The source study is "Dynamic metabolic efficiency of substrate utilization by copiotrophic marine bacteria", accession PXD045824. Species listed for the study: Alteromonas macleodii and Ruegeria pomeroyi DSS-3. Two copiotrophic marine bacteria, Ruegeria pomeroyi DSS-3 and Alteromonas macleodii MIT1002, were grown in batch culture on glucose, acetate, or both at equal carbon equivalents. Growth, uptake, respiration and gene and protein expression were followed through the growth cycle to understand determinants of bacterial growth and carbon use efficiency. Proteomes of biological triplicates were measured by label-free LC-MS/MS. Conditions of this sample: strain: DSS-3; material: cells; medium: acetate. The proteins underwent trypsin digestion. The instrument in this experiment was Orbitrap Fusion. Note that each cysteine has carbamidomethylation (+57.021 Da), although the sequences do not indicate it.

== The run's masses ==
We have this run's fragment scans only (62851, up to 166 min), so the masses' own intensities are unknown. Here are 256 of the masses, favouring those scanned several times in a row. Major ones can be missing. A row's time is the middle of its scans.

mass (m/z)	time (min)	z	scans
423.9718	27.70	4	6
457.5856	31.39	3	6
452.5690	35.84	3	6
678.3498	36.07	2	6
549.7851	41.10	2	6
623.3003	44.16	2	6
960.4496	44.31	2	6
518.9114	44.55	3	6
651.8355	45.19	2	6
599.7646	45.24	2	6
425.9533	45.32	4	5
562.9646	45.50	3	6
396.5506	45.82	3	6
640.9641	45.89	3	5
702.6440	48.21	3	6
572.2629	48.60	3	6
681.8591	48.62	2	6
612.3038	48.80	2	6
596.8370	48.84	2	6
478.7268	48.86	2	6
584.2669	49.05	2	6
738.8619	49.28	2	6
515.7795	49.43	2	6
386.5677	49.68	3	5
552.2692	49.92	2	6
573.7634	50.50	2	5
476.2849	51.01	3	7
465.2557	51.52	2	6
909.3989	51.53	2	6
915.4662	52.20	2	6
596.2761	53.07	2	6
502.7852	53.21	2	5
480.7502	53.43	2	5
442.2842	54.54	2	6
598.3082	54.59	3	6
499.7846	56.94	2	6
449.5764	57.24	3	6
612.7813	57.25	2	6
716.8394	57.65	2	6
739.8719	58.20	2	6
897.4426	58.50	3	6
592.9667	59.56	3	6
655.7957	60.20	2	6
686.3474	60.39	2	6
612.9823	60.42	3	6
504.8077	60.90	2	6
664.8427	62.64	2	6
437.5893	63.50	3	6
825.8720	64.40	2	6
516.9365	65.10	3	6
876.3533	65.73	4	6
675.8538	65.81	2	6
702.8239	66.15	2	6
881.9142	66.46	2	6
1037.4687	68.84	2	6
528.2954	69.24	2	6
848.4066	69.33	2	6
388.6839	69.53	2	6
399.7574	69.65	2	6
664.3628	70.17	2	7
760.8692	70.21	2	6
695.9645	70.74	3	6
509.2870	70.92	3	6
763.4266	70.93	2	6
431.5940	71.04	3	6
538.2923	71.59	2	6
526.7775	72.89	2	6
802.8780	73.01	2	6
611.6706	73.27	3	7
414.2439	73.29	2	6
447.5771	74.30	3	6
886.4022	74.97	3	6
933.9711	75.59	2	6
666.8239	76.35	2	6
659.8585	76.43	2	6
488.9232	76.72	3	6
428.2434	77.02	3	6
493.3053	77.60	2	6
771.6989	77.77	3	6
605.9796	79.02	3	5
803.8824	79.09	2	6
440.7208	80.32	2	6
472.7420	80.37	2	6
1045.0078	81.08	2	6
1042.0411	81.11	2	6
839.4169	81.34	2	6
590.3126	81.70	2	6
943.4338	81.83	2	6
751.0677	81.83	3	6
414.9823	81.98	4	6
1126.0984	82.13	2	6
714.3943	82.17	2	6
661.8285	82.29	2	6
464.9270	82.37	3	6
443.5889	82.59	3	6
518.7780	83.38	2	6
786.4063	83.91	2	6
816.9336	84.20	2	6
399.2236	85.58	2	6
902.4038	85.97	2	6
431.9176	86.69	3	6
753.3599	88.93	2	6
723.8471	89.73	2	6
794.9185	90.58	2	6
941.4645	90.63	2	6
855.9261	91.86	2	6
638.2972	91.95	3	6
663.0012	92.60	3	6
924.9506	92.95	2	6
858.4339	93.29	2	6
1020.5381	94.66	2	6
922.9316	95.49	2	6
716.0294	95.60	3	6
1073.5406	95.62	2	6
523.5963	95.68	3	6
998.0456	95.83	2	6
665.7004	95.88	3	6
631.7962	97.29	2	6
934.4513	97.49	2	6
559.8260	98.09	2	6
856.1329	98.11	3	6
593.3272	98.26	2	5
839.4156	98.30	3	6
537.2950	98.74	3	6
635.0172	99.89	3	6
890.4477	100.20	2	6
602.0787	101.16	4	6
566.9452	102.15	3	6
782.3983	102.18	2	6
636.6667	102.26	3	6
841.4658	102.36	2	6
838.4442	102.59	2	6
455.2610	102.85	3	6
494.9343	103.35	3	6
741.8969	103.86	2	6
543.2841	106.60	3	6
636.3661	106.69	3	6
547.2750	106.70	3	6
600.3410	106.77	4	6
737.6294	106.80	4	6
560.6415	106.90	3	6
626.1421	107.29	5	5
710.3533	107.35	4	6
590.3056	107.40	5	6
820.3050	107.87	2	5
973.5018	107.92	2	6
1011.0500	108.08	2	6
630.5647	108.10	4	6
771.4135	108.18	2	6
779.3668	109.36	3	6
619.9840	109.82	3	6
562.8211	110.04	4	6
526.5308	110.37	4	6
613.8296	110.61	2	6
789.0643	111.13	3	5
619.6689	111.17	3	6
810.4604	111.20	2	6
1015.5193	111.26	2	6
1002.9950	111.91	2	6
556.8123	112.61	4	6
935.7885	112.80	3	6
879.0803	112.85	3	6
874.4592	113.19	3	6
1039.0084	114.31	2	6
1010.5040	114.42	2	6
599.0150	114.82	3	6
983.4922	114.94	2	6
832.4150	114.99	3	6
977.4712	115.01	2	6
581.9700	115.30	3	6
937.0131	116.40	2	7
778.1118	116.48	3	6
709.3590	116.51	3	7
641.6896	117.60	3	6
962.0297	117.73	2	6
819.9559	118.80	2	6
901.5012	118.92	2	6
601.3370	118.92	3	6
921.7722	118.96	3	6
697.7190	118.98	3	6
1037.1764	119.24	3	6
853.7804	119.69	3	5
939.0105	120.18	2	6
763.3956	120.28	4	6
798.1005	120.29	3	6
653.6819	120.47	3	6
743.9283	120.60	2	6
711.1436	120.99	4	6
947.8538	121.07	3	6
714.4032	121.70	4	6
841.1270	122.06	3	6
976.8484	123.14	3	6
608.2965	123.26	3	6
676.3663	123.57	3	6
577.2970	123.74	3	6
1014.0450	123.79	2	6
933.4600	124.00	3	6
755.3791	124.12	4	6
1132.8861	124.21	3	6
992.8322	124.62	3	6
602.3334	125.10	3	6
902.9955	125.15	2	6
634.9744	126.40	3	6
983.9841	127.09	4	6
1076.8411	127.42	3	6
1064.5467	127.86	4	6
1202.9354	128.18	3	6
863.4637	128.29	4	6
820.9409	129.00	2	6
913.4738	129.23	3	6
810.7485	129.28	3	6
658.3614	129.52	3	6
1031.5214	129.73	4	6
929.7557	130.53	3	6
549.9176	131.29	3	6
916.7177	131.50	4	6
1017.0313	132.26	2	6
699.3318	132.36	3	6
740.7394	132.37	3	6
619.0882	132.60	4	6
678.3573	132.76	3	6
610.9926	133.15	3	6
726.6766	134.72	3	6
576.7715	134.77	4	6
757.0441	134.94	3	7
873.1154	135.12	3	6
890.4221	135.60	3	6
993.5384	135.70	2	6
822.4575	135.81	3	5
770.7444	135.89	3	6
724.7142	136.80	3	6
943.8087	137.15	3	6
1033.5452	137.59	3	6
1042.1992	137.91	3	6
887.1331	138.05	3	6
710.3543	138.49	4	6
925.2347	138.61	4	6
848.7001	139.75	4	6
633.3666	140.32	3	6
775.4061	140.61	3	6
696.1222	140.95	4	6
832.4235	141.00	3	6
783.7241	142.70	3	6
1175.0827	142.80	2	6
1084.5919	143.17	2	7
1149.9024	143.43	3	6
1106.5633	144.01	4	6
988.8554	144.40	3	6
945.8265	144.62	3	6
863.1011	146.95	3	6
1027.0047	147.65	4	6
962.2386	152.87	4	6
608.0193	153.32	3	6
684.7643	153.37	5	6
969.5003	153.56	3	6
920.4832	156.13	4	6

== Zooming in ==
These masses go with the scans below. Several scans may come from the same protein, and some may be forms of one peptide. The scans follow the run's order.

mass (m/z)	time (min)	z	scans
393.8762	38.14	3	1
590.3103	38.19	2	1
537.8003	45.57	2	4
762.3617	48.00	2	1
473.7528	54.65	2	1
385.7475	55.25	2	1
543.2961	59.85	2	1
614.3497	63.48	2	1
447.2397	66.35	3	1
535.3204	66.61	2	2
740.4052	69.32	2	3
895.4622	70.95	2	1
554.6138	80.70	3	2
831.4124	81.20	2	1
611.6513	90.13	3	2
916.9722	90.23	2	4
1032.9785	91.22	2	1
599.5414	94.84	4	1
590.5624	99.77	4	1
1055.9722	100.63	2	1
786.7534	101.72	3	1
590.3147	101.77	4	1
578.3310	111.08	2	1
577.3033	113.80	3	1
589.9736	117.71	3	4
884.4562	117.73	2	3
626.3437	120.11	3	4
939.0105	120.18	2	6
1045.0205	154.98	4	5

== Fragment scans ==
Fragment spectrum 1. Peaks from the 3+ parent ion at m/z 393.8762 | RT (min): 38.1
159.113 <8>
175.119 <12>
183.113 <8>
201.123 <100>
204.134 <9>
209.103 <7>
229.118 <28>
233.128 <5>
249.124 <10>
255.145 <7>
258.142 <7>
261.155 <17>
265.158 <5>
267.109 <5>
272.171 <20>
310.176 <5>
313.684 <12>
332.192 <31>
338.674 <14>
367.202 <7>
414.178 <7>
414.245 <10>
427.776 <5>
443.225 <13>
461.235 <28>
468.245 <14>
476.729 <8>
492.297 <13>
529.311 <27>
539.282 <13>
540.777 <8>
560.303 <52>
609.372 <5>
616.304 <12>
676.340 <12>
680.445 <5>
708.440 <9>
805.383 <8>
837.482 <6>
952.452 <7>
Peak annotations: 310.176 (y2), 338.674 (y6^2), 468.245 (y4), 476.729 (y8^2), 539.282 (y5), 540.777 (y9^2), 676.340 (y6), 805.383 (y7), 952.452 (y8)
Possible sequences:
1) VKFEHATGYK, 99%
Source protein: Bmp family protein (SPO0648, Q5LVQ2)

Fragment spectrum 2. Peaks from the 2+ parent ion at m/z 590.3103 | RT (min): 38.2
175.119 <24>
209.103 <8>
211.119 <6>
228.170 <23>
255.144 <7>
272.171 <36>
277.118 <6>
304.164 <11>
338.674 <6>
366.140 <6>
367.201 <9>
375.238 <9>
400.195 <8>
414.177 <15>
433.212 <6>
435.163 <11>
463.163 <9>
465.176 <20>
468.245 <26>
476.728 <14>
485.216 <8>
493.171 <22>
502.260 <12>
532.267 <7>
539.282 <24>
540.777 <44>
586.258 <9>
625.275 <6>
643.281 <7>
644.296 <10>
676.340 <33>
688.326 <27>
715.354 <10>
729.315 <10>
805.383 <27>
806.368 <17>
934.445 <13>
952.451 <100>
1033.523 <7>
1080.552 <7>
The same neutral mass as scan 1, in a different charge state and at about the same time. Recurring here: scan 1's y4, y5, y6, y6^2, y7, y8, y8^2 and y9^2.
Peak annotations: 209.103 (internal-HA), 228.170 (b2), 277.118 (internal-FE), 338.674 (y6^2), 367.201 (y3), 375.238 (b3), 414.177 (internal-FEH), 468.245 (y4), 476.728 (y8^2), 485.216 (internal-FEHA), 532.267 (y9-17^2), 539.282 (y5), 540.777 (y9^2), 676.340 (y6), 805.383 (y7), 934.445 (y8-18), 952.451 (y8), 1080.552 (y9)
Possible sequences:
1) VKFEHATGYK, 99%
Source protein: Bmp family protein (SPO0648, Q5LVQ2)

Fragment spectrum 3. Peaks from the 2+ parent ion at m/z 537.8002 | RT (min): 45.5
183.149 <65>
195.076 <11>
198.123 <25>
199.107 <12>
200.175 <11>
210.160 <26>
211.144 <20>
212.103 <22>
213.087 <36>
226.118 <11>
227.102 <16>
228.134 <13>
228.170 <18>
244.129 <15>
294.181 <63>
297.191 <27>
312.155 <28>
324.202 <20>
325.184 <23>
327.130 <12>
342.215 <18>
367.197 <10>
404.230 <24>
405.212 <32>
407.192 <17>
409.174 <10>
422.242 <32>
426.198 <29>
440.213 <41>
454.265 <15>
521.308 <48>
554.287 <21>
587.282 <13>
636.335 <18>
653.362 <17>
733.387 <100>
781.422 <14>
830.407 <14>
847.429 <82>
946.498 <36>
Peak annotations: 200.175 (a2), 210.160 (b2-18), 211.144 (b2-17), 212.103 (internal-NP), 213.087 (internal-PD), 228.134 (internal-VQ), 228.170 (b2), 294.181 (y2), 312.155 (internal-PDV), 324.202 (b3-18), 325.184 (b3-17), 327.130 (internal-NPD), 342.215 (b3), 367.197 (y6^2), 404.230 (y3-18), 405.212 (y3-17), 422.242 (y3), 426.198 (internal-VNPD), 440.213 (internal-PDVQ), 521.308 (y4), 554.287 (b5), 587.282 (internal-PDVQF), 636.335 (y5), 653.362 (b6), 733.387 (y6), 781.422 (b7), 830.407 (y7-17), 847.429 (y7), 946.498 (y8)
Possible sequences:
1) KVNPDVQFK, 99%
Source protein: Bmp family protein (SPO0648, Q5LVQ2)

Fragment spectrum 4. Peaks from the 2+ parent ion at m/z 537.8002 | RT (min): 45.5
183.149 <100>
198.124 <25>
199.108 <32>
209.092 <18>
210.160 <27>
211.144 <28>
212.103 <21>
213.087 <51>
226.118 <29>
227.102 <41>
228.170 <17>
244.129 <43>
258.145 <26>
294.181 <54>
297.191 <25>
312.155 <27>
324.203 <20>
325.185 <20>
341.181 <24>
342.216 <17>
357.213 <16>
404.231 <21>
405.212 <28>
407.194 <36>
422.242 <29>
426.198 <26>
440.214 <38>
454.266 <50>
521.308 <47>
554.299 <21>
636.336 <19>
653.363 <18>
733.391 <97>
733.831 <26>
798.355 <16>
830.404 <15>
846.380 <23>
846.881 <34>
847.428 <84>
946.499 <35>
The same precursor as scan 3 and at about the same time. Recurring here: scan 3's b6, y2, y3, y4, y5, y6, y7 and y8.
Peak annotations: 210.160 (b2-18), 211.144 (b2-17), 212.103 (internal-NP), 213.087 (internal-PD), 228.170 (b2), 294.181 (y2), 312.155 (internal-PDV), 324.203 (b3-18), 325.185 (b3-17), 342.216 (b3), 404.231 (y3-18), 405.212 (y3-17), 422.242 (y3), 426.198 (internal-VNPD), 440.214 (internal-PDVQ), 521.308 (y4), 554.299 (b5), 636.336 (y5), 653.363 (b6), 733.391 (y6), 830.404 (y7-17), 847.428 (y7), 946.499 (y8)
Possible sequences:
1) KVNPDVQFK, 99%
Source protein: Bmp family protein (SPO0648, Q5LVQ2)

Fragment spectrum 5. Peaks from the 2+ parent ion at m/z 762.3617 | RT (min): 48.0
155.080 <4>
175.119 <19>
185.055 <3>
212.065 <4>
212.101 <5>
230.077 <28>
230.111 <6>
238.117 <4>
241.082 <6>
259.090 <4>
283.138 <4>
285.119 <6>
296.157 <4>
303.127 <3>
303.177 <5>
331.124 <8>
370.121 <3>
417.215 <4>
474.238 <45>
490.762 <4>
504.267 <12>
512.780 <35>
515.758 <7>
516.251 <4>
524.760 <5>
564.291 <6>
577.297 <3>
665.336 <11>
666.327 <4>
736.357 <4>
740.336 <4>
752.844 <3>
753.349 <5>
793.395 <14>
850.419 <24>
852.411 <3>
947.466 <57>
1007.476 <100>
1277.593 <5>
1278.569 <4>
Peak annotations: no ion series assigned
Possible sequences: unknown

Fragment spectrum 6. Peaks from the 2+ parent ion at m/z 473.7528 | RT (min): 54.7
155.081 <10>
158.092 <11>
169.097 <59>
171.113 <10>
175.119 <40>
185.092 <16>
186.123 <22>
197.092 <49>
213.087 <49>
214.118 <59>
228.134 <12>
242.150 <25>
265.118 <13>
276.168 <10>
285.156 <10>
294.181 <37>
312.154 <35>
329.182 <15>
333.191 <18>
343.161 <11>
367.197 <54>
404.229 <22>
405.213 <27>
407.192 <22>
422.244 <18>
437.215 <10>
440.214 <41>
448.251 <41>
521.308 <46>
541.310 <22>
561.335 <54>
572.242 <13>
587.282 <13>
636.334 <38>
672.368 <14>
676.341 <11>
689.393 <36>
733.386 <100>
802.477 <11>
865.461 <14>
Compared with scan 3, this peptide measures about 128.09 Da lighter. Shared peaks include scan 3's y2, y4, y5, y6 and y6^2. Shifted by that mass: scan 3's b3 to 214.118 (b2 here).
Peak annotations: 185.092 (internal-PD-28), 186.123 (a2), 197.092 (b2-17), 213.087 (internal-PD), 214.118 (b2), 228.134 (internal-VQ), 276.168 (y2-18), 294.181 (y2), 312.154 (internal-PDV), 343.161 (internal-DVQ), 367.197 (y6^2), 404.229 (y3-18), 405.213 (y3-17), 440.214 (internal-PDVQ), 521.308 (y4), 587.282 (internal-PDVQF), 636.334 (y5), 733.386 (y6)
Possible sequences:
1) VNPDVQFK, 99%
Source protein: Bmp family protein (SPO0648, Q5LVQ2)

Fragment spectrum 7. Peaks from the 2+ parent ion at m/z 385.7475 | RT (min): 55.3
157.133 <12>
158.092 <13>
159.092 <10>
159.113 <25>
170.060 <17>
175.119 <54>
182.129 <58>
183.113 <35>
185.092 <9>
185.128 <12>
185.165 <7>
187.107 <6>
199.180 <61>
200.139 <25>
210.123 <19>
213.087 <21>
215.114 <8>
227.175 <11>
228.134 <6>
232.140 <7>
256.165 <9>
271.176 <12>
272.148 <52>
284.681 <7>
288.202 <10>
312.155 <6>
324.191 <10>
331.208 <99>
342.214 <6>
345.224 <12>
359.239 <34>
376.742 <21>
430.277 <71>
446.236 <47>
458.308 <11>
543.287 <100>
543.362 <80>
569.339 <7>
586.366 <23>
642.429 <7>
Peak annotations: 158.092 (y1-17), 175.119 (y1), 200.139 (a2), 210.123 (b2-18), 228.134 (b2), 256.165 (internal-LAA), 271.176 (y2-17), 288.202 (y2), 324.191 (b3-17), 342.214 (y3-17), 359.239 (y3), 376.742 (precursor-18^2), 430.277 (y4), 543.362 (y5), 642.429 (y6)
Possible sequences:
1) QVLAAIR, 98%
Source protein: Phosphoribosylformylglycinamidine cyclo-ligase (purM, Q5LRF9)

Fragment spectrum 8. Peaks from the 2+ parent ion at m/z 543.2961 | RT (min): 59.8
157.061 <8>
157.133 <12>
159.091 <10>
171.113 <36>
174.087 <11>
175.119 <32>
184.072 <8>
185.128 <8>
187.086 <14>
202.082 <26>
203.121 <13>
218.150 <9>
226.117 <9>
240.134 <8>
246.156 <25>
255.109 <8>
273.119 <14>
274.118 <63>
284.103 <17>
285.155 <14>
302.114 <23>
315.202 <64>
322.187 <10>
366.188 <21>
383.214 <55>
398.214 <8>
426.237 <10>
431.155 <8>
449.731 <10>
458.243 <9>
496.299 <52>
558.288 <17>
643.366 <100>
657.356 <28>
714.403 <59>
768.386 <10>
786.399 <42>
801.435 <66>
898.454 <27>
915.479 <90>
Peak annotations: 171.113 (b2), 174.087 (internal-NS-28), 175.119 (y1), 184.072 (internal-NS-18), 202.082 (internal-NS), 246.156 (y2), 255.109 (internal-NSA-18), 273.119 (internal-NSA), 285.155 (b3), 322.187 (y5^2), 366.188 (y3-17), 383.214 (y3), 449.731 (y8-17^2), 458.243 (y8^2), 496.299 (y4), 643.366 (y5), 714.403 (y6), 801.435 (y7), 898.454 (y8-17), 915.479 (y8)
Possible sequences:
1) GINSAFIHAR, 99%
Source protein: Bmp family protein (SPO0648, Q5LVQ2)
Likely interfering peptide: DWEVNEPAK [z=2] - 218.150 (y2), 302.114 (b2), 315.202 (y3), 431.155 (b3), 558.288 (y5), 657.356 (y6), 786.399 (y7)

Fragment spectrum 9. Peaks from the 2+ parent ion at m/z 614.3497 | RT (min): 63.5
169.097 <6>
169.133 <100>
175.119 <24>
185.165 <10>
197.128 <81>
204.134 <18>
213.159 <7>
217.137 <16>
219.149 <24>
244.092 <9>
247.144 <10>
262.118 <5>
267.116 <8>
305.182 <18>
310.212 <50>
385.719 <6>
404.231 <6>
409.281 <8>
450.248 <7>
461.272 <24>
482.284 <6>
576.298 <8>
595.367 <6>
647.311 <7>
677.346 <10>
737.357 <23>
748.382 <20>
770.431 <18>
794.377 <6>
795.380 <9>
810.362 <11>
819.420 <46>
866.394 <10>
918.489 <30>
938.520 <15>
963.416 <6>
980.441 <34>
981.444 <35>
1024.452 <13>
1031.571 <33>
Peak annotations: 169.133 (a2), 185.165 (internal-VL-28), 197.128 (b2), 213.159 (internal-VL), 305.182 (y3), 310.212 (b3), 409.281 (b4), 461.272 (y5), 576.298 (y6), 677.346 (y7), 748.382 (y8), 819.420 (y9), 918.489 (y10), 1031.571 (y11)
Possible sequences:
1) PVLVAATDGVGTK, 99%
Source protein: Phosphoribosylformylglycinamidine cyclo-ligase (purM, Q5LRF9)

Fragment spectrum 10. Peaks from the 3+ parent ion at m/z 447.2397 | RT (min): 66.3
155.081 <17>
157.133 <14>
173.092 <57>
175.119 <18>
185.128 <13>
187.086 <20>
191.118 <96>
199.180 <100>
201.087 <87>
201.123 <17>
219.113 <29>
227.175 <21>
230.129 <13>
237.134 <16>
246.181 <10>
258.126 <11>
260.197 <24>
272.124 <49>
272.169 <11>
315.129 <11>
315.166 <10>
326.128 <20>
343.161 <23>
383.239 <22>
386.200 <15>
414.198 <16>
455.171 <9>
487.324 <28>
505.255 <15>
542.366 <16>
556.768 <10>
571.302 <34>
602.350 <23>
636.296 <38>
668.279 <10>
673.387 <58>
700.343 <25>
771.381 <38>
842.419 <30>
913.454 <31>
Peak annotations: 199.180 (a2), 227.175 (b2), 246.181 (y2), 272.124 (internal-AEA), 326.128 (internal-GMH), 343.161 (internal-AEAA), 383.239 (y3), 455.171 (internal-EGMH), 571.302 (y5), 700.343 (y6), 771.381 (y7), 842.419 (y8), 913.454 (y9)
Possible sequences:
1) LIAEAAAEGMHVK, 99%
Source protein: Glutamine synthetase III (glnT, Q5LT41)

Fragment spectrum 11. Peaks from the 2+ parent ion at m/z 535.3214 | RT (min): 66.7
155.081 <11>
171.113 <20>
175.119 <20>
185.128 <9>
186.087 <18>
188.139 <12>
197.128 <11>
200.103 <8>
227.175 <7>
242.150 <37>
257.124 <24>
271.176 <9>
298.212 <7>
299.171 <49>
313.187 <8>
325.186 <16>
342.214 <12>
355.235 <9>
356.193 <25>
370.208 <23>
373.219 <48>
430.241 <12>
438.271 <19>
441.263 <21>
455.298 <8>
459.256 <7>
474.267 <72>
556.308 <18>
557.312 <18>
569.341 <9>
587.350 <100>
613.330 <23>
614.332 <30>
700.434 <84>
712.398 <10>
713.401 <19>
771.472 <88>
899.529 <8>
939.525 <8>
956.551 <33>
Peak annotations: 171.113 (b2), 175.119 (y1), 185.128 (internal-AL), 186.087 (internal-GQ), 200.103 (internal-QA), 227.175 (internal-LL), 257.124 (internal-GQA), 271.176 (a3), 298.212 (internal-ALL), 299.171 (b3), 313.187 (internal-QAL), 342.214 (a4), 356.193 (y3-17), 370.208 (b4), 373.219 (y3), 441.263 (y8-18^2), 474.267 (y4), 569.341 (y5-18), 587.350 (y5), 700.434 (y6), 771.472 (y7), 899.529 (y8), 939.525 (y9-17), 956.551 (y9)
Possible sequences:
1) LGQALLTPTR, 99%
Source protein: Phosphoribosylformylglycinamidine cyclo-ligase (purM, Q5LRF9)
Likely interfering peptide: GALLVGPPGTGK [z=2] - 242.150 (b3), 355.235 (b4), 459.256 (y5), 556.308 (y6), 613.330 (y7), 712.398 (y8)

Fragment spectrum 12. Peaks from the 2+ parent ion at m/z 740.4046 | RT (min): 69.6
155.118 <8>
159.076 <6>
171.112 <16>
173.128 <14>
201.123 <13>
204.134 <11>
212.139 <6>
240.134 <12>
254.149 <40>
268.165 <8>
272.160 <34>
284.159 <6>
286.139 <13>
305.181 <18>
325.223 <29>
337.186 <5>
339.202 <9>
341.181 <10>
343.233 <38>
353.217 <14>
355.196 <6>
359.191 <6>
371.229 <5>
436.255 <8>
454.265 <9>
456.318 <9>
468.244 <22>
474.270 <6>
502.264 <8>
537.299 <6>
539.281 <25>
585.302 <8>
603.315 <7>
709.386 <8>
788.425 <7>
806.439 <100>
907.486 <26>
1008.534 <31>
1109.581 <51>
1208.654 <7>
Peak annotations: 159.076 (internal-GT), 171.112 (b2), 173.128 (internal-TV-28), 201.123 (internal-TV), 204.134 (y2), 254.149 (b3-18), 268.165 (internal-PGI), 272.160 (b3), 305.181 (y3), 339.202 (internal-PGIA), 343.233 (a4), 353.217 (b4-18), 355.196 (y7^2), 359.191 (internal-GTVT), 371.229 (b4), 454.265 (b5-18), 468.244 (y4), 502.264 (internal-PGIAY), 539.281 (y5), 603.315 (internal-PGIAYT), 709.386 (y7), 788.425 (y8-18), 806.439 (y8), 907.486 (y9), 1008.534 (y10), 1109.581 (y11), 1208.654 (y12)
Possible sequences:
1) IGTVTTTPGIAYTGK, 99%
Source protein: Phosphoribosylformylglycinamidine cyclo-ligase (purM, Q5LRF9)

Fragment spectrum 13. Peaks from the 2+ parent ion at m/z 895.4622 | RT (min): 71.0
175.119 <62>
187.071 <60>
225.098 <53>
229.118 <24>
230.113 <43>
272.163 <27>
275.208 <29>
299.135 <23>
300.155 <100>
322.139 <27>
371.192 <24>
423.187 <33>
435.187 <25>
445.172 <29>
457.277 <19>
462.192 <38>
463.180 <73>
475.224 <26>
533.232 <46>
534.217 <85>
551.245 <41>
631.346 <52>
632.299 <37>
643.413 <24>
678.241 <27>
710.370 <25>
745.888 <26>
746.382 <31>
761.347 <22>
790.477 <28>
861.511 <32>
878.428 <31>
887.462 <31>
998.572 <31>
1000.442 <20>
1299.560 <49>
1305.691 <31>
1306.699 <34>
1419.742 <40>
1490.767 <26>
Peak annotations: 187.071 (b2), 272.163 (a3), 275.208 (y2), 300.155 (b3), 371.192 (b4), 643.413 (y6), 710.370 (y13^2), 745.888 (y14^2), 790.477 (y7), 861.511 (y8), 998.572 (y9), 1000.442 (b10), 1305.691 (y12), 1306.699 (y12 iso1), 1419.742 (y13), 1490.767 (y14)
Possible sequences:
1) DALANGSYHAFTGPLKK, 99%
Source protein: Bmp family protein (SPO0648, Q5LVQ2)

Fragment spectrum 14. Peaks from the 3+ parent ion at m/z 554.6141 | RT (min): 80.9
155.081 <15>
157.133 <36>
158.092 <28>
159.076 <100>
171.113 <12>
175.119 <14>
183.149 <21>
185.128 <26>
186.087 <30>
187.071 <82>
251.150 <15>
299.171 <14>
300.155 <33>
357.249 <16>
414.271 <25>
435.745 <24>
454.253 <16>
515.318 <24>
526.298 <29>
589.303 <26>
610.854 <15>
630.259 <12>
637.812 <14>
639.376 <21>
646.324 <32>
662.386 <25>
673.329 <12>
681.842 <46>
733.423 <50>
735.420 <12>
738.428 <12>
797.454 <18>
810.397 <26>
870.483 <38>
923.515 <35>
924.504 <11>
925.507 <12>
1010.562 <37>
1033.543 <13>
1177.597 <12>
Against scan 13, this peptide measures about 128.09 Da lighter. Shared peaks include scan 13's b2 and b3. Shifted by that mass: scan 13's y6 to 515.318 (y5 here), y7 to 662.386 (y6 here), y8 to 733.423 (y7 here), y9 to 870.483 (y8 here), y12 to 1177.597 (y11 here).
Peak annotations: 155.081 (internal-GP), 157.133 (internal-AL-28), 158.092 (internal-AN-28), 159.076 (a2), 185.128 (internal-AL), 186.087 (internal-AN), 187.071 (b2), 299.171 (internal-LAN), 300.155 (b3), 357.249 (y3), 414.271 (y4), 435.745 (y8^2), 515.318 (y5), 589.303 (y11^2), 637.812 (y12-17^2), 646.324 (y12^2), 662.386 (y6), 673.329 (y13-17^2), 681.842 (y13^2), 733.423 (y7), 870.483 (y8), 1033.543 (y9), 1177.597 (y11)
Possible sequences:
1) DALANGSYHAFTGPLK, 99%
Source protein: Bmp family protein (SPO0648, Q5LVQ2)

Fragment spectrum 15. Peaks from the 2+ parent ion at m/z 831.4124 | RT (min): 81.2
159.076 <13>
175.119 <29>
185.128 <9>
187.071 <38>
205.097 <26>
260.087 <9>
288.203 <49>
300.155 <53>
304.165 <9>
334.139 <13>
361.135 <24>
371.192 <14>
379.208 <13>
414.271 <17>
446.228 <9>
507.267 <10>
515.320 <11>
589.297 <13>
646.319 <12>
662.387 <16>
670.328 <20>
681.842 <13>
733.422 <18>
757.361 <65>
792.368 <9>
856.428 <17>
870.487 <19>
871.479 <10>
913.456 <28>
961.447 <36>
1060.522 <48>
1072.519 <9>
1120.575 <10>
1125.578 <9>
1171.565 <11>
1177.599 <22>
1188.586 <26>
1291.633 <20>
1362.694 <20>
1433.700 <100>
The same neutral mass as scan 14, in a different charge state and at about the same time. Shared peaks include that scan's y5, y6, y7, y8, y11, y11^2, y12^2 and y13^2.
Peak annotations: 159.076 (a2), 187.071 (b2), 300.155 (b3), 371.192 (b4), 414.271 (y4), 515.320 (y5), 589.297 (y11^2), 646.319 (y12^2), 662.387 (y6), 681.842 (y13^2), 733.422 (y7), 870.487 (y8), 1120.575 (y10), 1177.599 (y11), 1291.633 (y12)
Possible sequences:
1) DALANGSYHAFTGPLK, 90%
Source protein: Bmp family protein (SPO0648, Q5LVQ2)

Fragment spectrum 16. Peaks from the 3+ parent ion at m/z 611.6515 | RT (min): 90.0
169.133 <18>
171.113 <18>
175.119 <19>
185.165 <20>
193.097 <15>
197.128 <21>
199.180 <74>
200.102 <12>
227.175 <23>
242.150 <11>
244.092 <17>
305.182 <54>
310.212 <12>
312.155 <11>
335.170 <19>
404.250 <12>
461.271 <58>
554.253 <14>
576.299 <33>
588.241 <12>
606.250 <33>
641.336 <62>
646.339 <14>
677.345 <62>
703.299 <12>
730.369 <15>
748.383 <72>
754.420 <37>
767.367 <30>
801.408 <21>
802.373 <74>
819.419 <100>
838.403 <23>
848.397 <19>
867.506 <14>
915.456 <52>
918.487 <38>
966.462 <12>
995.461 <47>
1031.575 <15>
Compared with scan 9, the neutral mass is about 605.25 Da heavier. The peaks in common include that scan's y3, y5, y6, y7, y8, y9, y10 and y11. Moved by the same mass: that scan's b2 to 802.373 (b8 here), b3 to 915.456 (b9 here).
Peak annotations: 169.133 (internal-PV-28), 171.113 (internal-VA), 197.128 (internal-PV), 200.102 (b3), 242.150 (internal-VAA), 244.092 (internal-QD), 305.182 (y3), 310.212 (internal-PVL), 312.155 (internal-DPV), 404.250 (y4), 461.271 (y5), 576.299 (y6), 588.241 (b6-18), 606.250 (b6), 677.345 (y7), 703.299 (b7), 730.369 (y8-18), 748.383 (y8), 801.408 (y9-18), 802.373 (b8), 819.419 (y9), 915.456 (b9), 918.487 (y10), 1031.575 (y11)
Possible sequences:
1) AAGYQDPVLVAATDGVGTK, 99%
Source protein: Phosphoribosylformylglycinamidine cyclo-ligase (purM, Q5LRF9)
Likely interfering peptide: RAGAVADILQAGGVTYDR [z=3] - 175.119 (y1), 554.253 (y4), 641.336 (b7), 754.420 (b8), 767.367 (y7), 838.403 (y8), 867.506 (b9), 966.462 (y9)

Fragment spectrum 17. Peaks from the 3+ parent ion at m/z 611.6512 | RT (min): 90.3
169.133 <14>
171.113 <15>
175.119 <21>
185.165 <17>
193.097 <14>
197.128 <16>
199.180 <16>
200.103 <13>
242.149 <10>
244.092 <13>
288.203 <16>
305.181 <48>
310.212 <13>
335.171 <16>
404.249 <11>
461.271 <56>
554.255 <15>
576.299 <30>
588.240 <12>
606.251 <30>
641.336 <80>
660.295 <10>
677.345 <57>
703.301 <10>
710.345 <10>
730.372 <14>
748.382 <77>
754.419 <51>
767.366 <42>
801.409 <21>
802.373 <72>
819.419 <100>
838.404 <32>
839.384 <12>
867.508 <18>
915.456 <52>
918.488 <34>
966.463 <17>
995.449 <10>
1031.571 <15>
Same precursor as scan 16 and at about the same time. Recurring here: scan 16's y4, y5, y6, y7, y8, y9, y10 and y11.
Peak annotations: 169.133 (internal-PV-28), 171.113 (internal-VA), 197.128 (internal-PV), 200.103 (b3), 242.149 (internal-VAA), 244.092 (internal-QD), 305.181 (y3), 310.212 (internal-PVL), 404.249 (y4), 461.271 (y5), 576.299 (y6), 588.240 (b6-18), 606.251 (b6), 677.345 (y7), 703.301 (b7), 730.372 (y8-18), 748.382 (y8), 801.409 (y9-18), 802.373 (b8), 819.419 (y9), 915.456 (b9), 918.488 (y10), 1031.571 (y11)
Possible sequences:
1) AAGYQDPVLVAATDGVGTK, 99%
Source protein: Phosphoribosylformylglycinamidine cyclo-ligase (purM, Q5LRF9)
Likely interfering peptide: RAGAVADILQAGGVTYDR [z=3] - 175.119 (y1), 554.255 (y4), 641.336 (b7), 710.345 (y6), 754.419 (b8), 767.366 (y7), 838.404 (y8), 867.508 (b9), 966.463 (y9)

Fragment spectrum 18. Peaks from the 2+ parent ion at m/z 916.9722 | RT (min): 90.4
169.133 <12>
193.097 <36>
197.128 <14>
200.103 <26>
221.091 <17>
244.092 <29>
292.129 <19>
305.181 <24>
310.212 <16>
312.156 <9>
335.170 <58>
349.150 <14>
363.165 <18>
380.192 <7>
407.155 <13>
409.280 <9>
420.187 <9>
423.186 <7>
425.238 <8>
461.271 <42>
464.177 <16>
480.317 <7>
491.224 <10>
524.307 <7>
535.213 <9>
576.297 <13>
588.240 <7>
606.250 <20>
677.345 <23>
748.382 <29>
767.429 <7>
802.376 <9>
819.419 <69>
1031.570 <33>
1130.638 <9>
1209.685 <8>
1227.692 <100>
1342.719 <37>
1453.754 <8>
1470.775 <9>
The same neutral mass as scan 17, at another charge and at about the same time. The peaks in common include that scan's b8, y3, y5, y6, y7, y8, y9 and y11.
Peak annotations: 169.133 (internal-PV-28), 193.097 (internal-GY-28), 197.128 (internal-PV), 200.103 (b3), 221.091 (internal-GY), 244.092 (internal-QD), 292.129 (internal-YQ), 305.181 (y3), 310.212 (internal-PVL), 312.156 (internal-DPV), 335.170 (a4), 349.150 (internal-GYQ), 363.165 (b4), 407.155 (internal-YQD), 409.280 (internal-PVLV), 420.187 (internal-AGYQ), 425.238 (internal-DPVL), 461.271 (y5), 464.177 (internal-GYQD), 480.317 (internal-PVLVA), 491.224 (b5), 576.297 (y6), 588.240 (b6-18), 606.250 (b6), 677.345 (y7), 748.382 (y8), 802.376 (b8), 819.419 (y9), 1031.570 (y11), 1130.638 (y12), 1209.685 (y13-18), 1227.692 (y13), 1342.719 (y14), 1453.754 (y15-17), 1470.775 (y15)
Possible sequences:
1) AAGYQDPVLVAATDGVGTK, 99%
Source protein: Phosphoribosylformylglycinamidine cyclo-ligase (purM, Q5LRF9)

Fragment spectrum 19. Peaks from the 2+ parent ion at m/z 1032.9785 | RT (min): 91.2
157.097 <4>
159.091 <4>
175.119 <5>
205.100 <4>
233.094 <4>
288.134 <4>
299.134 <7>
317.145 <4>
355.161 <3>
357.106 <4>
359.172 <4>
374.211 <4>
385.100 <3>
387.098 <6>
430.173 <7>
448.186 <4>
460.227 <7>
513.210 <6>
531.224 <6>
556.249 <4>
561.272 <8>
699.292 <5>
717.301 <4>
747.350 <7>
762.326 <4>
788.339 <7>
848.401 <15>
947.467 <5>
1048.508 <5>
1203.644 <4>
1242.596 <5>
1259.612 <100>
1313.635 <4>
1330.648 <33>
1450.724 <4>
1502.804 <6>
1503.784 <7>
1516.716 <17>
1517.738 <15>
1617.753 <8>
Peak annotations: 159.091 (Imm-W), 175.119 (y1), 205.100 (a2), 233.094 (b2), 288.134 (internal-TW), 317.145 (internal-SGAT), 359.172 (internal-ATW), 430.173 (b5-18), 448.186 (b5), 460.227 (y4), 531.224 (b6-18), 561.272 (y5), 717.301 (b7-18), 747.350 (y6), 788.339 (b8-18), 848.401 (y7), 947.467 (y8), 1048.508 (y9), 1242.596 (y11-17), 1259.612 (y11), 1313.635 (y12-17), 1330.648 (y12), 1516.716 (y13)
Possible sequences:
1) TMSGATWAPNTVTWTGNNR, 99%
Source protein: Glutamine synthetase III (glnT, Q5LT41)

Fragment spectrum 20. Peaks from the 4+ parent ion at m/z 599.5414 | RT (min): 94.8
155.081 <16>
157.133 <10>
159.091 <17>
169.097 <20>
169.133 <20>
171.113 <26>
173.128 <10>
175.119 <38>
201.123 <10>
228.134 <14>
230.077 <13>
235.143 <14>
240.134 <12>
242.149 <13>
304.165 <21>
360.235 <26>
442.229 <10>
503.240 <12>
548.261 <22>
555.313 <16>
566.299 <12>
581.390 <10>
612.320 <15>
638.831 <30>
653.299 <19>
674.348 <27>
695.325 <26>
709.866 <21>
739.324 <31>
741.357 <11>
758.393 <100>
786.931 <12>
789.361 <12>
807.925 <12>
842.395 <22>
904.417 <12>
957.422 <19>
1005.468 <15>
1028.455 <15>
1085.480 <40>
Peak annotations: 159.091 (y4^3), 175.119 (y1), 230.077 (internal-GDG), 304.165 (b3), 360.235 (y3), 503.240 (y8^2), 566.299 (b5), 612.320 (y5), 653.299 (y11^2), 739.324 (y13^2), 741.357 (y6), 904.417 (y7), 1005.468 (y8)
Possible sequences:
1) VGFVYVGPVGDGGWTYEHDKGR, 99%
Source protein: Bmp family protein (SPO0648, Q5LVQ2)
Likely interfering peptide: IGADFFNCVR [z=2] - 171.113 (b2), 242.149 (b3), 548.261 (y4), 695.325 (y5), 842.395 (y6), 957.422 (y7), 1028.455 (y8), 1085.480 (y9)

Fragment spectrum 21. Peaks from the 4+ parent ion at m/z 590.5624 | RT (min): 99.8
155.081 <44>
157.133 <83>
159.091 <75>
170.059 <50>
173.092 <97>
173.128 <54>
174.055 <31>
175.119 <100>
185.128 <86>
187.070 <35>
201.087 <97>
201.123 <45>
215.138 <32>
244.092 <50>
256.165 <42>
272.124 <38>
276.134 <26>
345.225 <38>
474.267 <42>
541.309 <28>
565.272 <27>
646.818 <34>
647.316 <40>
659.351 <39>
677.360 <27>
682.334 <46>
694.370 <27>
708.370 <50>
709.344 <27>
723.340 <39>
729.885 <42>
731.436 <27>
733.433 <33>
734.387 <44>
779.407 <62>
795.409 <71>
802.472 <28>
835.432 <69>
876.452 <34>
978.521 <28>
Peak annotations: 173.092 (a2), 201.087 (b2), 244.092 (internal-AN[+0.9840]G), 256.165 (internal-ALA), 272.124 (b3), 646.818 (y12^2), 647.316 (y12^2 iso1), 682.334 (y13^2)
Possible sequences:
1) AEALALKDALAN[+0.9840]GSYHAFTGPLK, 45%
Source protein: Bmp family protein (SPO0648, Q5LVQ2), if the peptide is right

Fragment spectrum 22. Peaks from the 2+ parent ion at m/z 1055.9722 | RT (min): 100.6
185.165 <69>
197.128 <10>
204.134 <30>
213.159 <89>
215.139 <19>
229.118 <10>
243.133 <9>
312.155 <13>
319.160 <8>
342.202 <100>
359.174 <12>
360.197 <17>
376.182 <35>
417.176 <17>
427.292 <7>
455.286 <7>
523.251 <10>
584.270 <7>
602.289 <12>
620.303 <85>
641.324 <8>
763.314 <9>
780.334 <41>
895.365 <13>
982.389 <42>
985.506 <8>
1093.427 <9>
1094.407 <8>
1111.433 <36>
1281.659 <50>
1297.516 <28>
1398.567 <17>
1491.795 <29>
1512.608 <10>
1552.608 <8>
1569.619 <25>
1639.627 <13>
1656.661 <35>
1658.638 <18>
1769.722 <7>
Peak annotations: 185.165 (a2), 204.134 (y2), 213.159 (b2), 215.139 (internal-EI-28), 229.118 (internal-VE), 243.133 (internal-EI), 319.160 (y3), 342.202 (b3), 376.182 (y4), 417.176 (internal-TWE), 427.292 (a4), 455.286 (b4), 523.251 (y5), 602.289 (y6-18), 620.303 (y6), 763.314 (y7-17), 780.334 (y7), 895.365 (y8), 982.389 (y9), 1093.427 (y10-18), 1094.407 (y10-17), 1111.433 (y10), 1297.516 (y11), 1398.567 (y12), 1512.608 (y13), 1552.608 (y14-17), 1569.619 (y14), 1639.627 (y15-17), 1656.661 (y15)
Possible sequences:
1) LVEISGNTWESDCPFGDGK, 99%
Source protein: Phosphoribosylformylglycinamidine cyclo-ligase (purM, Q5LRF9)
Likely interfering peptide: VMQFNPLPQASGPGVIDAGGR [z=2] - 359.174 (b3), 360.197 (y4), 985.506 (y11), 1281.659 (y14), 1491.795 (y16)

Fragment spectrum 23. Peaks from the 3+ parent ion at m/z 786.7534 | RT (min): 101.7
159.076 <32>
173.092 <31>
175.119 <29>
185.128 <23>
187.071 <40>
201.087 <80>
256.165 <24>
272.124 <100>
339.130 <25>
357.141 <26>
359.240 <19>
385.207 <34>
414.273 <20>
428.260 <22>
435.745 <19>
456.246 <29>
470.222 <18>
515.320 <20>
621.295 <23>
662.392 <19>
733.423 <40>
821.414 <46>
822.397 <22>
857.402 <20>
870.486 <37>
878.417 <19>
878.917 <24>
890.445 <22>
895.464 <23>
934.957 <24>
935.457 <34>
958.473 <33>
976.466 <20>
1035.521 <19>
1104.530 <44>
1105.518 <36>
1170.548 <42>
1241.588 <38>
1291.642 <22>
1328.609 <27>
Compared with scan 14, this peptide measures about 696.42 Da heavier. Recurring here: scan 14's y4, y5, y6, y7, y8 and y8^2.
Peak annotations: 159.076 (internal-TG), 173.092 (a2), 185.128 (internal-AL), 201.087 (b2), 256.165 (internal-ALA), 272.124 (b3), 385.207 (b4), 414.273 (y4), 435.745 (y8^2), 456.246 (b5), 515.320 (y5), 662.392 (y6), 733.423 (y7), 870.486 (y8), 895.464 (y17^2), 1291.642 (y12)
Possible sequences:
1) AEALALKDALANGSYHAFTGPLK, 99%
Source protein: Bmp family protein (SPO0648, Q5LVQ2)
Likely interfering peptide: DATSLLDQAISHGAGETSAEQVR [z=3] - 175.119 (y1), 187.071 (b2), 976.466 (y9), 1104.530 (y11), 1241.588 (y12), 1328.609 (y13)

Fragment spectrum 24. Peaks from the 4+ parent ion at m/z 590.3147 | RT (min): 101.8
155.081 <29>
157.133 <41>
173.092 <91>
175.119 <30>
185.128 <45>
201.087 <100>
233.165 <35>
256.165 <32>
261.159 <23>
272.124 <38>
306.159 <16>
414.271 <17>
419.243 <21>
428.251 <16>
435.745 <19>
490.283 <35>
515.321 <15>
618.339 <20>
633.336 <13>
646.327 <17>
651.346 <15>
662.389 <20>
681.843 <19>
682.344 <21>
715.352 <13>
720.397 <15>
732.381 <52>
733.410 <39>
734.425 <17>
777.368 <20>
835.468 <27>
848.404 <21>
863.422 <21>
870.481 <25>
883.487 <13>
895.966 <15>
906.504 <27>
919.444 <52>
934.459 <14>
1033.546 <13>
The same neutral mass as scan 23, in a different charge state and at about the same time. The peaks in common include scan 23's b2, b3, y4, y5, y6, y8 and y8^2.
Peak annotations: 155.081 (internal-GP), 157.133 (internal-AL-28), 173.092 (a2), 185.128 (internal-AL), 201.087 (b2), 256.165 (internal-ALA), 272.124 (b3), 414.271 (y4), 428.251 (internal-ALKD), 435.745 (y8^2), 515.321 (y5), 646.327 (y12^2), 662.389 (y6), 681.843 (y13^2), 682.344 (y13^2 iso1), 870.481 (y8), 883.487 (b9), 1033.546 (y9)
Possible sequences:
1) AEALALKDALANGSYHAFTGPLK, 99%
Source protein: Bmp family protein (SPO0648, Q5LVQ2)

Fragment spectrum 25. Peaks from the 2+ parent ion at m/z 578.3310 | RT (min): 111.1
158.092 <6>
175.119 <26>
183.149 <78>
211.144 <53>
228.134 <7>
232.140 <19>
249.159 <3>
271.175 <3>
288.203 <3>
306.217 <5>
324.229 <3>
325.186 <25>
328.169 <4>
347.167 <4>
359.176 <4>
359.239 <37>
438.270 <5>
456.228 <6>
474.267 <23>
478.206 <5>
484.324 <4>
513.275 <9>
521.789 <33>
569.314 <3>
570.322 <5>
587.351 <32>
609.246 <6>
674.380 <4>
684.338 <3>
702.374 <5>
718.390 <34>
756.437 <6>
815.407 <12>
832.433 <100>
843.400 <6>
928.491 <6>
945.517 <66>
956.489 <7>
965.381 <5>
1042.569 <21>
Peak annotations: 158.092 (y1-17), 175.119 (y1), 183.149 (a2), 211.144 (b2), 228.134 (internal-LN), 271.175 (y2-17), 288.203 (y2), 306.217 (b3-18), 324.229 (b3), 325.186 (internal-PLN), 359.176 (internal-LNM), 359.239 (y3), 438.270 (b4), 456.228 (internal-PLNM), 474.267 (y4), 513.275 (y9-17^2), 521.789 (y9^2), 569.314 (b5), 570.322 (y5-17), 587.351 (y5), 684.338 (internal-PLNMLD), 718.390 (y6), 815.407 (y7-17), 832.433 (y7), 928.491 (y8-17), 945.517 (y8), 1042.569 (y9)
Possible sequences:
1) LPLNMLDAIR, 99%
Source protein: Glutamine synthetase III (glnT, Q5LT41)

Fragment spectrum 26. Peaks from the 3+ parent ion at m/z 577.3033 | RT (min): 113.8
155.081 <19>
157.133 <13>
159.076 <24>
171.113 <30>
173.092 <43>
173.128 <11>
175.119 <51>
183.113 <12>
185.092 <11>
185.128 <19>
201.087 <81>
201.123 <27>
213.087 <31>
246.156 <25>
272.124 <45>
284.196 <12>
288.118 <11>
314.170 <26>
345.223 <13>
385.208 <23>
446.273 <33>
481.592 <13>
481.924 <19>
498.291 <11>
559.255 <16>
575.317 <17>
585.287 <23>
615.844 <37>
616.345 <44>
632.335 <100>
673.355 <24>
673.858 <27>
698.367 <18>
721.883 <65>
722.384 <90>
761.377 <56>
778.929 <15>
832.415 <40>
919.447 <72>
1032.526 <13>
Peak annotations: 157.133 (internal-AL-28), 159.076 (internal-SA), 171.113 (internal-VA), 173.092 (a2), 173.128 (internal-LS-28), 175.119 (y1), 183.113 (internal-LS-18), 185.128 (internal-AL), 201.087 (b2), 201.123 (internal-LS), 246.156 (y2), 272.124 (b3), 288.118 (internal-SAE), 314.170 (internal-EAL), 345.223 (y3), 385.208 (b4), 446.273 (y4), 575.317 (y5), 585.287 (b6), 632.335 (y6), 673.355 (y13^2), 673.858 (y13^2 iso1), 698.367 (b7), 761.377 (y7), 832.415 (y8), 919.447 (y9), 1032.526 (y10)
Possible sequences:
1) AEALAELLSAEGETVAR, 99%
Source protein: Phosphoribosylformylglycinamidine cyclo-ligase (purM, Q5LRF9)

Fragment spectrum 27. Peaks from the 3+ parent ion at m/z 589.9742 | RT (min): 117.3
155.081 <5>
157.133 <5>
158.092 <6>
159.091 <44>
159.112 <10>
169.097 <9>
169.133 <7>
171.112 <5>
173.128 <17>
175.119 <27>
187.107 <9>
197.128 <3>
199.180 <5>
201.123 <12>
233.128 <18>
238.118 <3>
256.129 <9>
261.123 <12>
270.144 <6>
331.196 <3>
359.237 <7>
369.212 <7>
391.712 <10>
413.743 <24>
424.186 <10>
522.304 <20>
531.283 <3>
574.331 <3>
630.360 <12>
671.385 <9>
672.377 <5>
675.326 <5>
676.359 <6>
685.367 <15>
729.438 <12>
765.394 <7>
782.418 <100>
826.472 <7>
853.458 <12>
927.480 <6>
Peak annotations: 158.092 (y1-17), 159.091 (Imm-W), 159.112 (a2), 169.097 (b2-18), 173.128 (internal-SI-28), 175.119 (y1), 187.107 (b2), 201.123 (internal-SI), 233.128 (internal-PY-28), 256.129 (b3-18), 261.123 (internal-PY), 359.237 (y3), 369.212 (b4-18), 391.712 (y6^2), 424.186 (internal-PYY), 522.304 (y4), 685.367 (y5), 765.394 (y6-17), 782.418 (y6), 853.458 (y7)
Possible sequences:
1) VSSIIDNWAPYYIAR, 99%
Source protein: Bmp family protein (SPO0648, Q5LVQ2)

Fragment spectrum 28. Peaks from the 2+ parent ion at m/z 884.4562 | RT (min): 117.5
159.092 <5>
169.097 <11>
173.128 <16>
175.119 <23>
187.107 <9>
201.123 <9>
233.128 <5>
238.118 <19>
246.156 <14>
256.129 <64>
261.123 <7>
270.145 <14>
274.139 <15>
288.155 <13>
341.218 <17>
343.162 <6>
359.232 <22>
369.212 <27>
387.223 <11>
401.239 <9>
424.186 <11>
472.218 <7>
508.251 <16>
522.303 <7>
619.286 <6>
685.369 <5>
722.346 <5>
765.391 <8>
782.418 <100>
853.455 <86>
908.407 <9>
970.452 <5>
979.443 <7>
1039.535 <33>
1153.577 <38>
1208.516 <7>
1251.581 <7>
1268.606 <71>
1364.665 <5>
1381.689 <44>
Same neutral mass as scan 27, at another charge and at about the same time. Shared peaks include that scan's b2, y1, y4, y5, y6 and y7.
Peak annotations: 159.092 (Imm-W), 169.097 (b2-18), 173.128 (internal-SI-28), 175.119 (y1), 187.107 (b2), 201.123 (internal-SI), 233.128 (internal-PY-28), 246.156 (y2), 256.129 (b3-18), 261.123 (internal-PY), 270.145 (internal-SSI-18), 274.139 (b3), 288.155 (internal-SSI), 343.162 (internal-IDN), 369.212 (b4-18), 387.223 (b4), 401.239 (internal-SSII), 424.186 (internal-PYY), 522.303 (y4), 685.369 (y5), 765.391 (y6-17), 782.418 (y6), 853.455 (y7), 1039.535 (y8), 1153.577 (y9), 1251.581 (y10-17), 1268.606 (y10), 1364.665 (y11-17), 1381.689 (y11)
Possible sequences:
1) VSSIIDNWAPYYIAR, 99%
Source protein: Bmp family protein (SPO0648, Q5LVQ2)
Likely interfering peptide: MGTEGAYPPYNFINDAGEVDGFER [z=3] - 508.251 (y4), 722.346 (y6), 908.407 (y8), 979.443 (y9), 1208.516 (y11)

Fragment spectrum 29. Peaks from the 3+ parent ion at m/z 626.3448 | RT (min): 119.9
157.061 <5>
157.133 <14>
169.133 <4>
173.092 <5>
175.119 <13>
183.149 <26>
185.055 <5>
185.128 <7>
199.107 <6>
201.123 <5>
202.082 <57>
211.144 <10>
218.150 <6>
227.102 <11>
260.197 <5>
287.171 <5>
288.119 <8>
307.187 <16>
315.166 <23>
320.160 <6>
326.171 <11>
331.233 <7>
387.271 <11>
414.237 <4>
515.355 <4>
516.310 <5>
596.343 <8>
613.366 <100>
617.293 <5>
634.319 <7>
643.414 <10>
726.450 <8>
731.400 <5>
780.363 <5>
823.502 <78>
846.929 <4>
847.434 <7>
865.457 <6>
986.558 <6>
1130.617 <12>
Peak annotations: 175.119 (y1), 183.149 (internal-PI-28), 185.055 (b2-17), 199.107 (internal-PE-28), 202.082 (b2), 211.144 (internal-PI), 227.102 (internal-PE), 287.171 (a3), 307.187 (y5^2), 315.166 (b3), 320.160 (internal-VGY), 326.171 (internal-PEV), 387.271 (y3), 414.237 (b4), 516.310 (y4), 596.343 (y5-17), 613.366 (y5), 617.293 (b6-17), 634.319 (b6), 726.450 (y6), 823.502 (y7), 986.558 (y8), 1130.617 (y10)
Possible sequences:
1) SNIVGYIGSYPIPEVIR, 99%
Source protein: Bmp family protein (SPO0648, Q5LVQ2)

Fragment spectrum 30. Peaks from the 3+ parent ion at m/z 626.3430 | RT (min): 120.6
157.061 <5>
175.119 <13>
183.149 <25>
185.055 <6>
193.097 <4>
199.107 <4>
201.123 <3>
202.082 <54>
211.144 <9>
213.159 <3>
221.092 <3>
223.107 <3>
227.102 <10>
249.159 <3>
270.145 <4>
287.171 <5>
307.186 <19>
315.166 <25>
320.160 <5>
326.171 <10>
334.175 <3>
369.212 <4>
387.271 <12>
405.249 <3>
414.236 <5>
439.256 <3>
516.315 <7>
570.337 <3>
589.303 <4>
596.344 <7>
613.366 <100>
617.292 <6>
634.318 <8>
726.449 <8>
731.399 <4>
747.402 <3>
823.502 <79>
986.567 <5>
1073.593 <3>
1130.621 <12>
The same precursor as scan 29. Recurring here: scan 29's y3, y4, y5, y5^2, y6, y7, y8 and y10.
Peak annotations: 175.119 (y1), 183.149 (internal-PI-28), 185.055 (b2-17), 193.097 (internal-GY-28), 199.107 (internal-PE-28), 202.082 (b2), 211.144 (internal-PI), 213.159 (internal-IV), 221.092 (internal-GY), 227.102 (internal-PE), 287.171 (a3), 307.186 (y5^2), 315.166 (b3), 320.160 (internal-VGY), 326.171 (internal-PEV), 334.175 (internal-GYI), 387.271 (y3), 414.236 (b4), 439.256 (internal-IPEV), 516.315 (y4), 596.344 (y5-17), 613.366 (y5), 617.292 (b6-17), 634.318 (b6), 726.449 (y6), 747.402 (b7), 823.502 (y7), 986.567 (y8), 1073.593 (y9), 1130.621 (y10)
Possible sequences:
1) SNIVGYIGSYPIPEVIR, 99%
Source protein: Bmp family protein (SPO0648, Q5LVQ2)

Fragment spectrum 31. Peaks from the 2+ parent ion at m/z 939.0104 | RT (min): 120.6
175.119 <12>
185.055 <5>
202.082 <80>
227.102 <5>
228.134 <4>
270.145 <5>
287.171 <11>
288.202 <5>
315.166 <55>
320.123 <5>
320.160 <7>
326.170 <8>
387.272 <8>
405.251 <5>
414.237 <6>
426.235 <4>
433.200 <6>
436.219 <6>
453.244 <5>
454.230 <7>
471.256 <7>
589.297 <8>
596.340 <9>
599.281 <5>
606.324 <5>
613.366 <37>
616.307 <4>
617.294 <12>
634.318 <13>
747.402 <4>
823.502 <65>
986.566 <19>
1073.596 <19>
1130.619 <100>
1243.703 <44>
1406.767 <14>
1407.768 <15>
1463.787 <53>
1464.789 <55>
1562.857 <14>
Same neutral mass as scan 30, at another charge and at about the same time. Shared peaks include that scan's b7, y1, y3, y5, y7, y8, y9 and y10.
Peak annotations: 175.119 (y1), 185.055 (b2-17), 202.082 (b2), 227.102 (internal-PE), 228.134 (internal-NI), 287.171 (a3), 288.202 (y2), 315.166 (b3), 320.160 (internal-VGY), 326.170 (internal-PEV), 387.272 (y3), 414.237 (b4), 453.244 (b5-18), 454.230 (b5-17), 471.256 (b5), 596.340 (y5-17), 606.324 (a6), 613.366 (y5), 616.307 (b6-18), 617.294 (b6-17), 634.318 (b6), 747.402 (b7), 823.502 (y7), 986.566 (y8), 1073.596 (y9), 1130.619 (y10), 1243.703 (y11), 1406.767 (y12), 1407.768 (y12 iso1), 1463.787 (y13), 1464.789 (y13 iso1), 1562.857 (y14)
Possible sequences:
1) SNIVGYIGSYPIPEVIR, 99%
Source protein: Bmp family protein (SPO0648, Q5LVQ2)

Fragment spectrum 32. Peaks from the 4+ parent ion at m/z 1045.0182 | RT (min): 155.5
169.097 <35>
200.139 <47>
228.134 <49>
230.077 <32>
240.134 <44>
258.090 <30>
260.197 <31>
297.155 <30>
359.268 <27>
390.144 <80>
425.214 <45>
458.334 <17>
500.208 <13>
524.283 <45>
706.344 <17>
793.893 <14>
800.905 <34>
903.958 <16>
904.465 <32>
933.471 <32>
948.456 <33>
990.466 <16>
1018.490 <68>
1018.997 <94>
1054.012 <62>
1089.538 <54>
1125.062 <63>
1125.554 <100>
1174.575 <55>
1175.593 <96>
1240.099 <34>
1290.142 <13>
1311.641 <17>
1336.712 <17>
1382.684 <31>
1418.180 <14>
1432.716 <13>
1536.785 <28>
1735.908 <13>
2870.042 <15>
Peak annotations: no ion series assigned
Possible sequences: no peptide assigned

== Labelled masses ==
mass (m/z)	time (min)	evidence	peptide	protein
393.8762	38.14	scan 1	VKFEHATGYK	Bmp family protein (Q5LVQ2)
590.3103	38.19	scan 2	VKFEHATGYK	Bmp family protein (Q5LVQ2)
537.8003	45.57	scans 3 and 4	KVNPDVQFK	Bmp family protein (Q5LVQ2)
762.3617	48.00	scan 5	unlabelled	-
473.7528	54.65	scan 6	VNPDVQFK	Bmp family protein (Q5LVQ2)
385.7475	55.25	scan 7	QVLAAIR	purM
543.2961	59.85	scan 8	GINSAFIHAR	Bmp family protein (Q5LVQ2)
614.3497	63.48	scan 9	PVLVAATDGVGTK	purM
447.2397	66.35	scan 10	LIAEAAAEGMHVK	glnT
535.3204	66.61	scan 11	LGQALLTPTR	purM
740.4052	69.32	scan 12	IGTVTTTPGIAYTGK	purM
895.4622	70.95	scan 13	DALANGSYHAFTGPLKK	Bmp family protein (Q5LVQ2)
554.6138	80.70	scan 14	DALANGSYHAFTGPLK	Bmp family protein (Q5LVQ2)
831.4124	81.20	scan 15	DALANGSYHAFTGPLK	Bmp family protein (Q5LVQ2)
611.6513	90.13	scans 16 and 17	AAGYQDPVLVAATDGVGTK	purM
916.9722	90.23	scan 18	AAGYQDPVLVAATDGVGTK	purM
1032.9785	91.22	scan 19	TMSGATWAPNTVTWTGNNR	glnT
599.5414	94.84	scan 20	VGFVYVGPVGDGGWTYEHDKGR	Bmp family protein (Q5LVQ2)
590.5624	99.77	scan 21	AEALALKDALAN[+0.9840]GSYHAFTGPLK (only a guess)	Bmp family protein (Q5LVQ2), if the peptide is right
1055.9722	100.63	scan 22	LVEISGNTWESDCPFGDGK	purM
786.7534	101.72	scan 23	AEALALKDALANGSYHAFTGPLK	Bmp family protein (Q5LVQ2)
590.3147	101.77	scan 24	AEALALKDALANGSYHAFTGPLK	Bmp family protein (Q5LVQ2)
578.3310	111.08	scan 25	LPLNMLDAIR	glnT
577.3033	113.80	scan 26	AEALAELLSAEGETVAR	purM
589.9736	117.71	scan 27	VSSIIDNWAPYYIAR	Bmp family protein (Q5LVQ2)
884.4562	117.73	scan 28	VSSIIDNWAPYYIAR	Bmp family protein (Q5LVQ2)
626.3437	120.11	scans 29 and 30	SNIVGYIGSYPIPEVIR	Bmp family protein (Q5LVQ2)
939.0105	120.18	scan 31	SNIVGYIGSYPIPEVIR	Bmp family protein (Q5LVQ2)
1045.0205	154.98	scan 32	unlabelled	-

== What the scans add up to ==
- Scans 1, 2, 3, 4, 6, 8, 13, 14, 15, 20, 23, 24, 27, 28, 29, 30 and 31: 10 peptides of Bmp family protein (SPO0648, Q5LVQ2). These scans cover residues 28-49, 110-119, 148-183, 248-262 and 300-323 of its 357 residues. Scan 21 may belong here too.
- Scans 7, 9, 11, 12, 16, 17, 18, 22 and 26: 7 peptides of Phosphoribosylformylglycinamidine cyclo-ligase (purM, Q5LRF9). These scans cover residues 54-72, 201-229, 234-240 and 315-346 of its 348 residues.
- Scans 10, 19 and 25: 3 peptides of Glutamine synthetase III (glnT, Q5LT41). These scans cover residues 107-119, 304-322 and 387-396 of its 442 residues.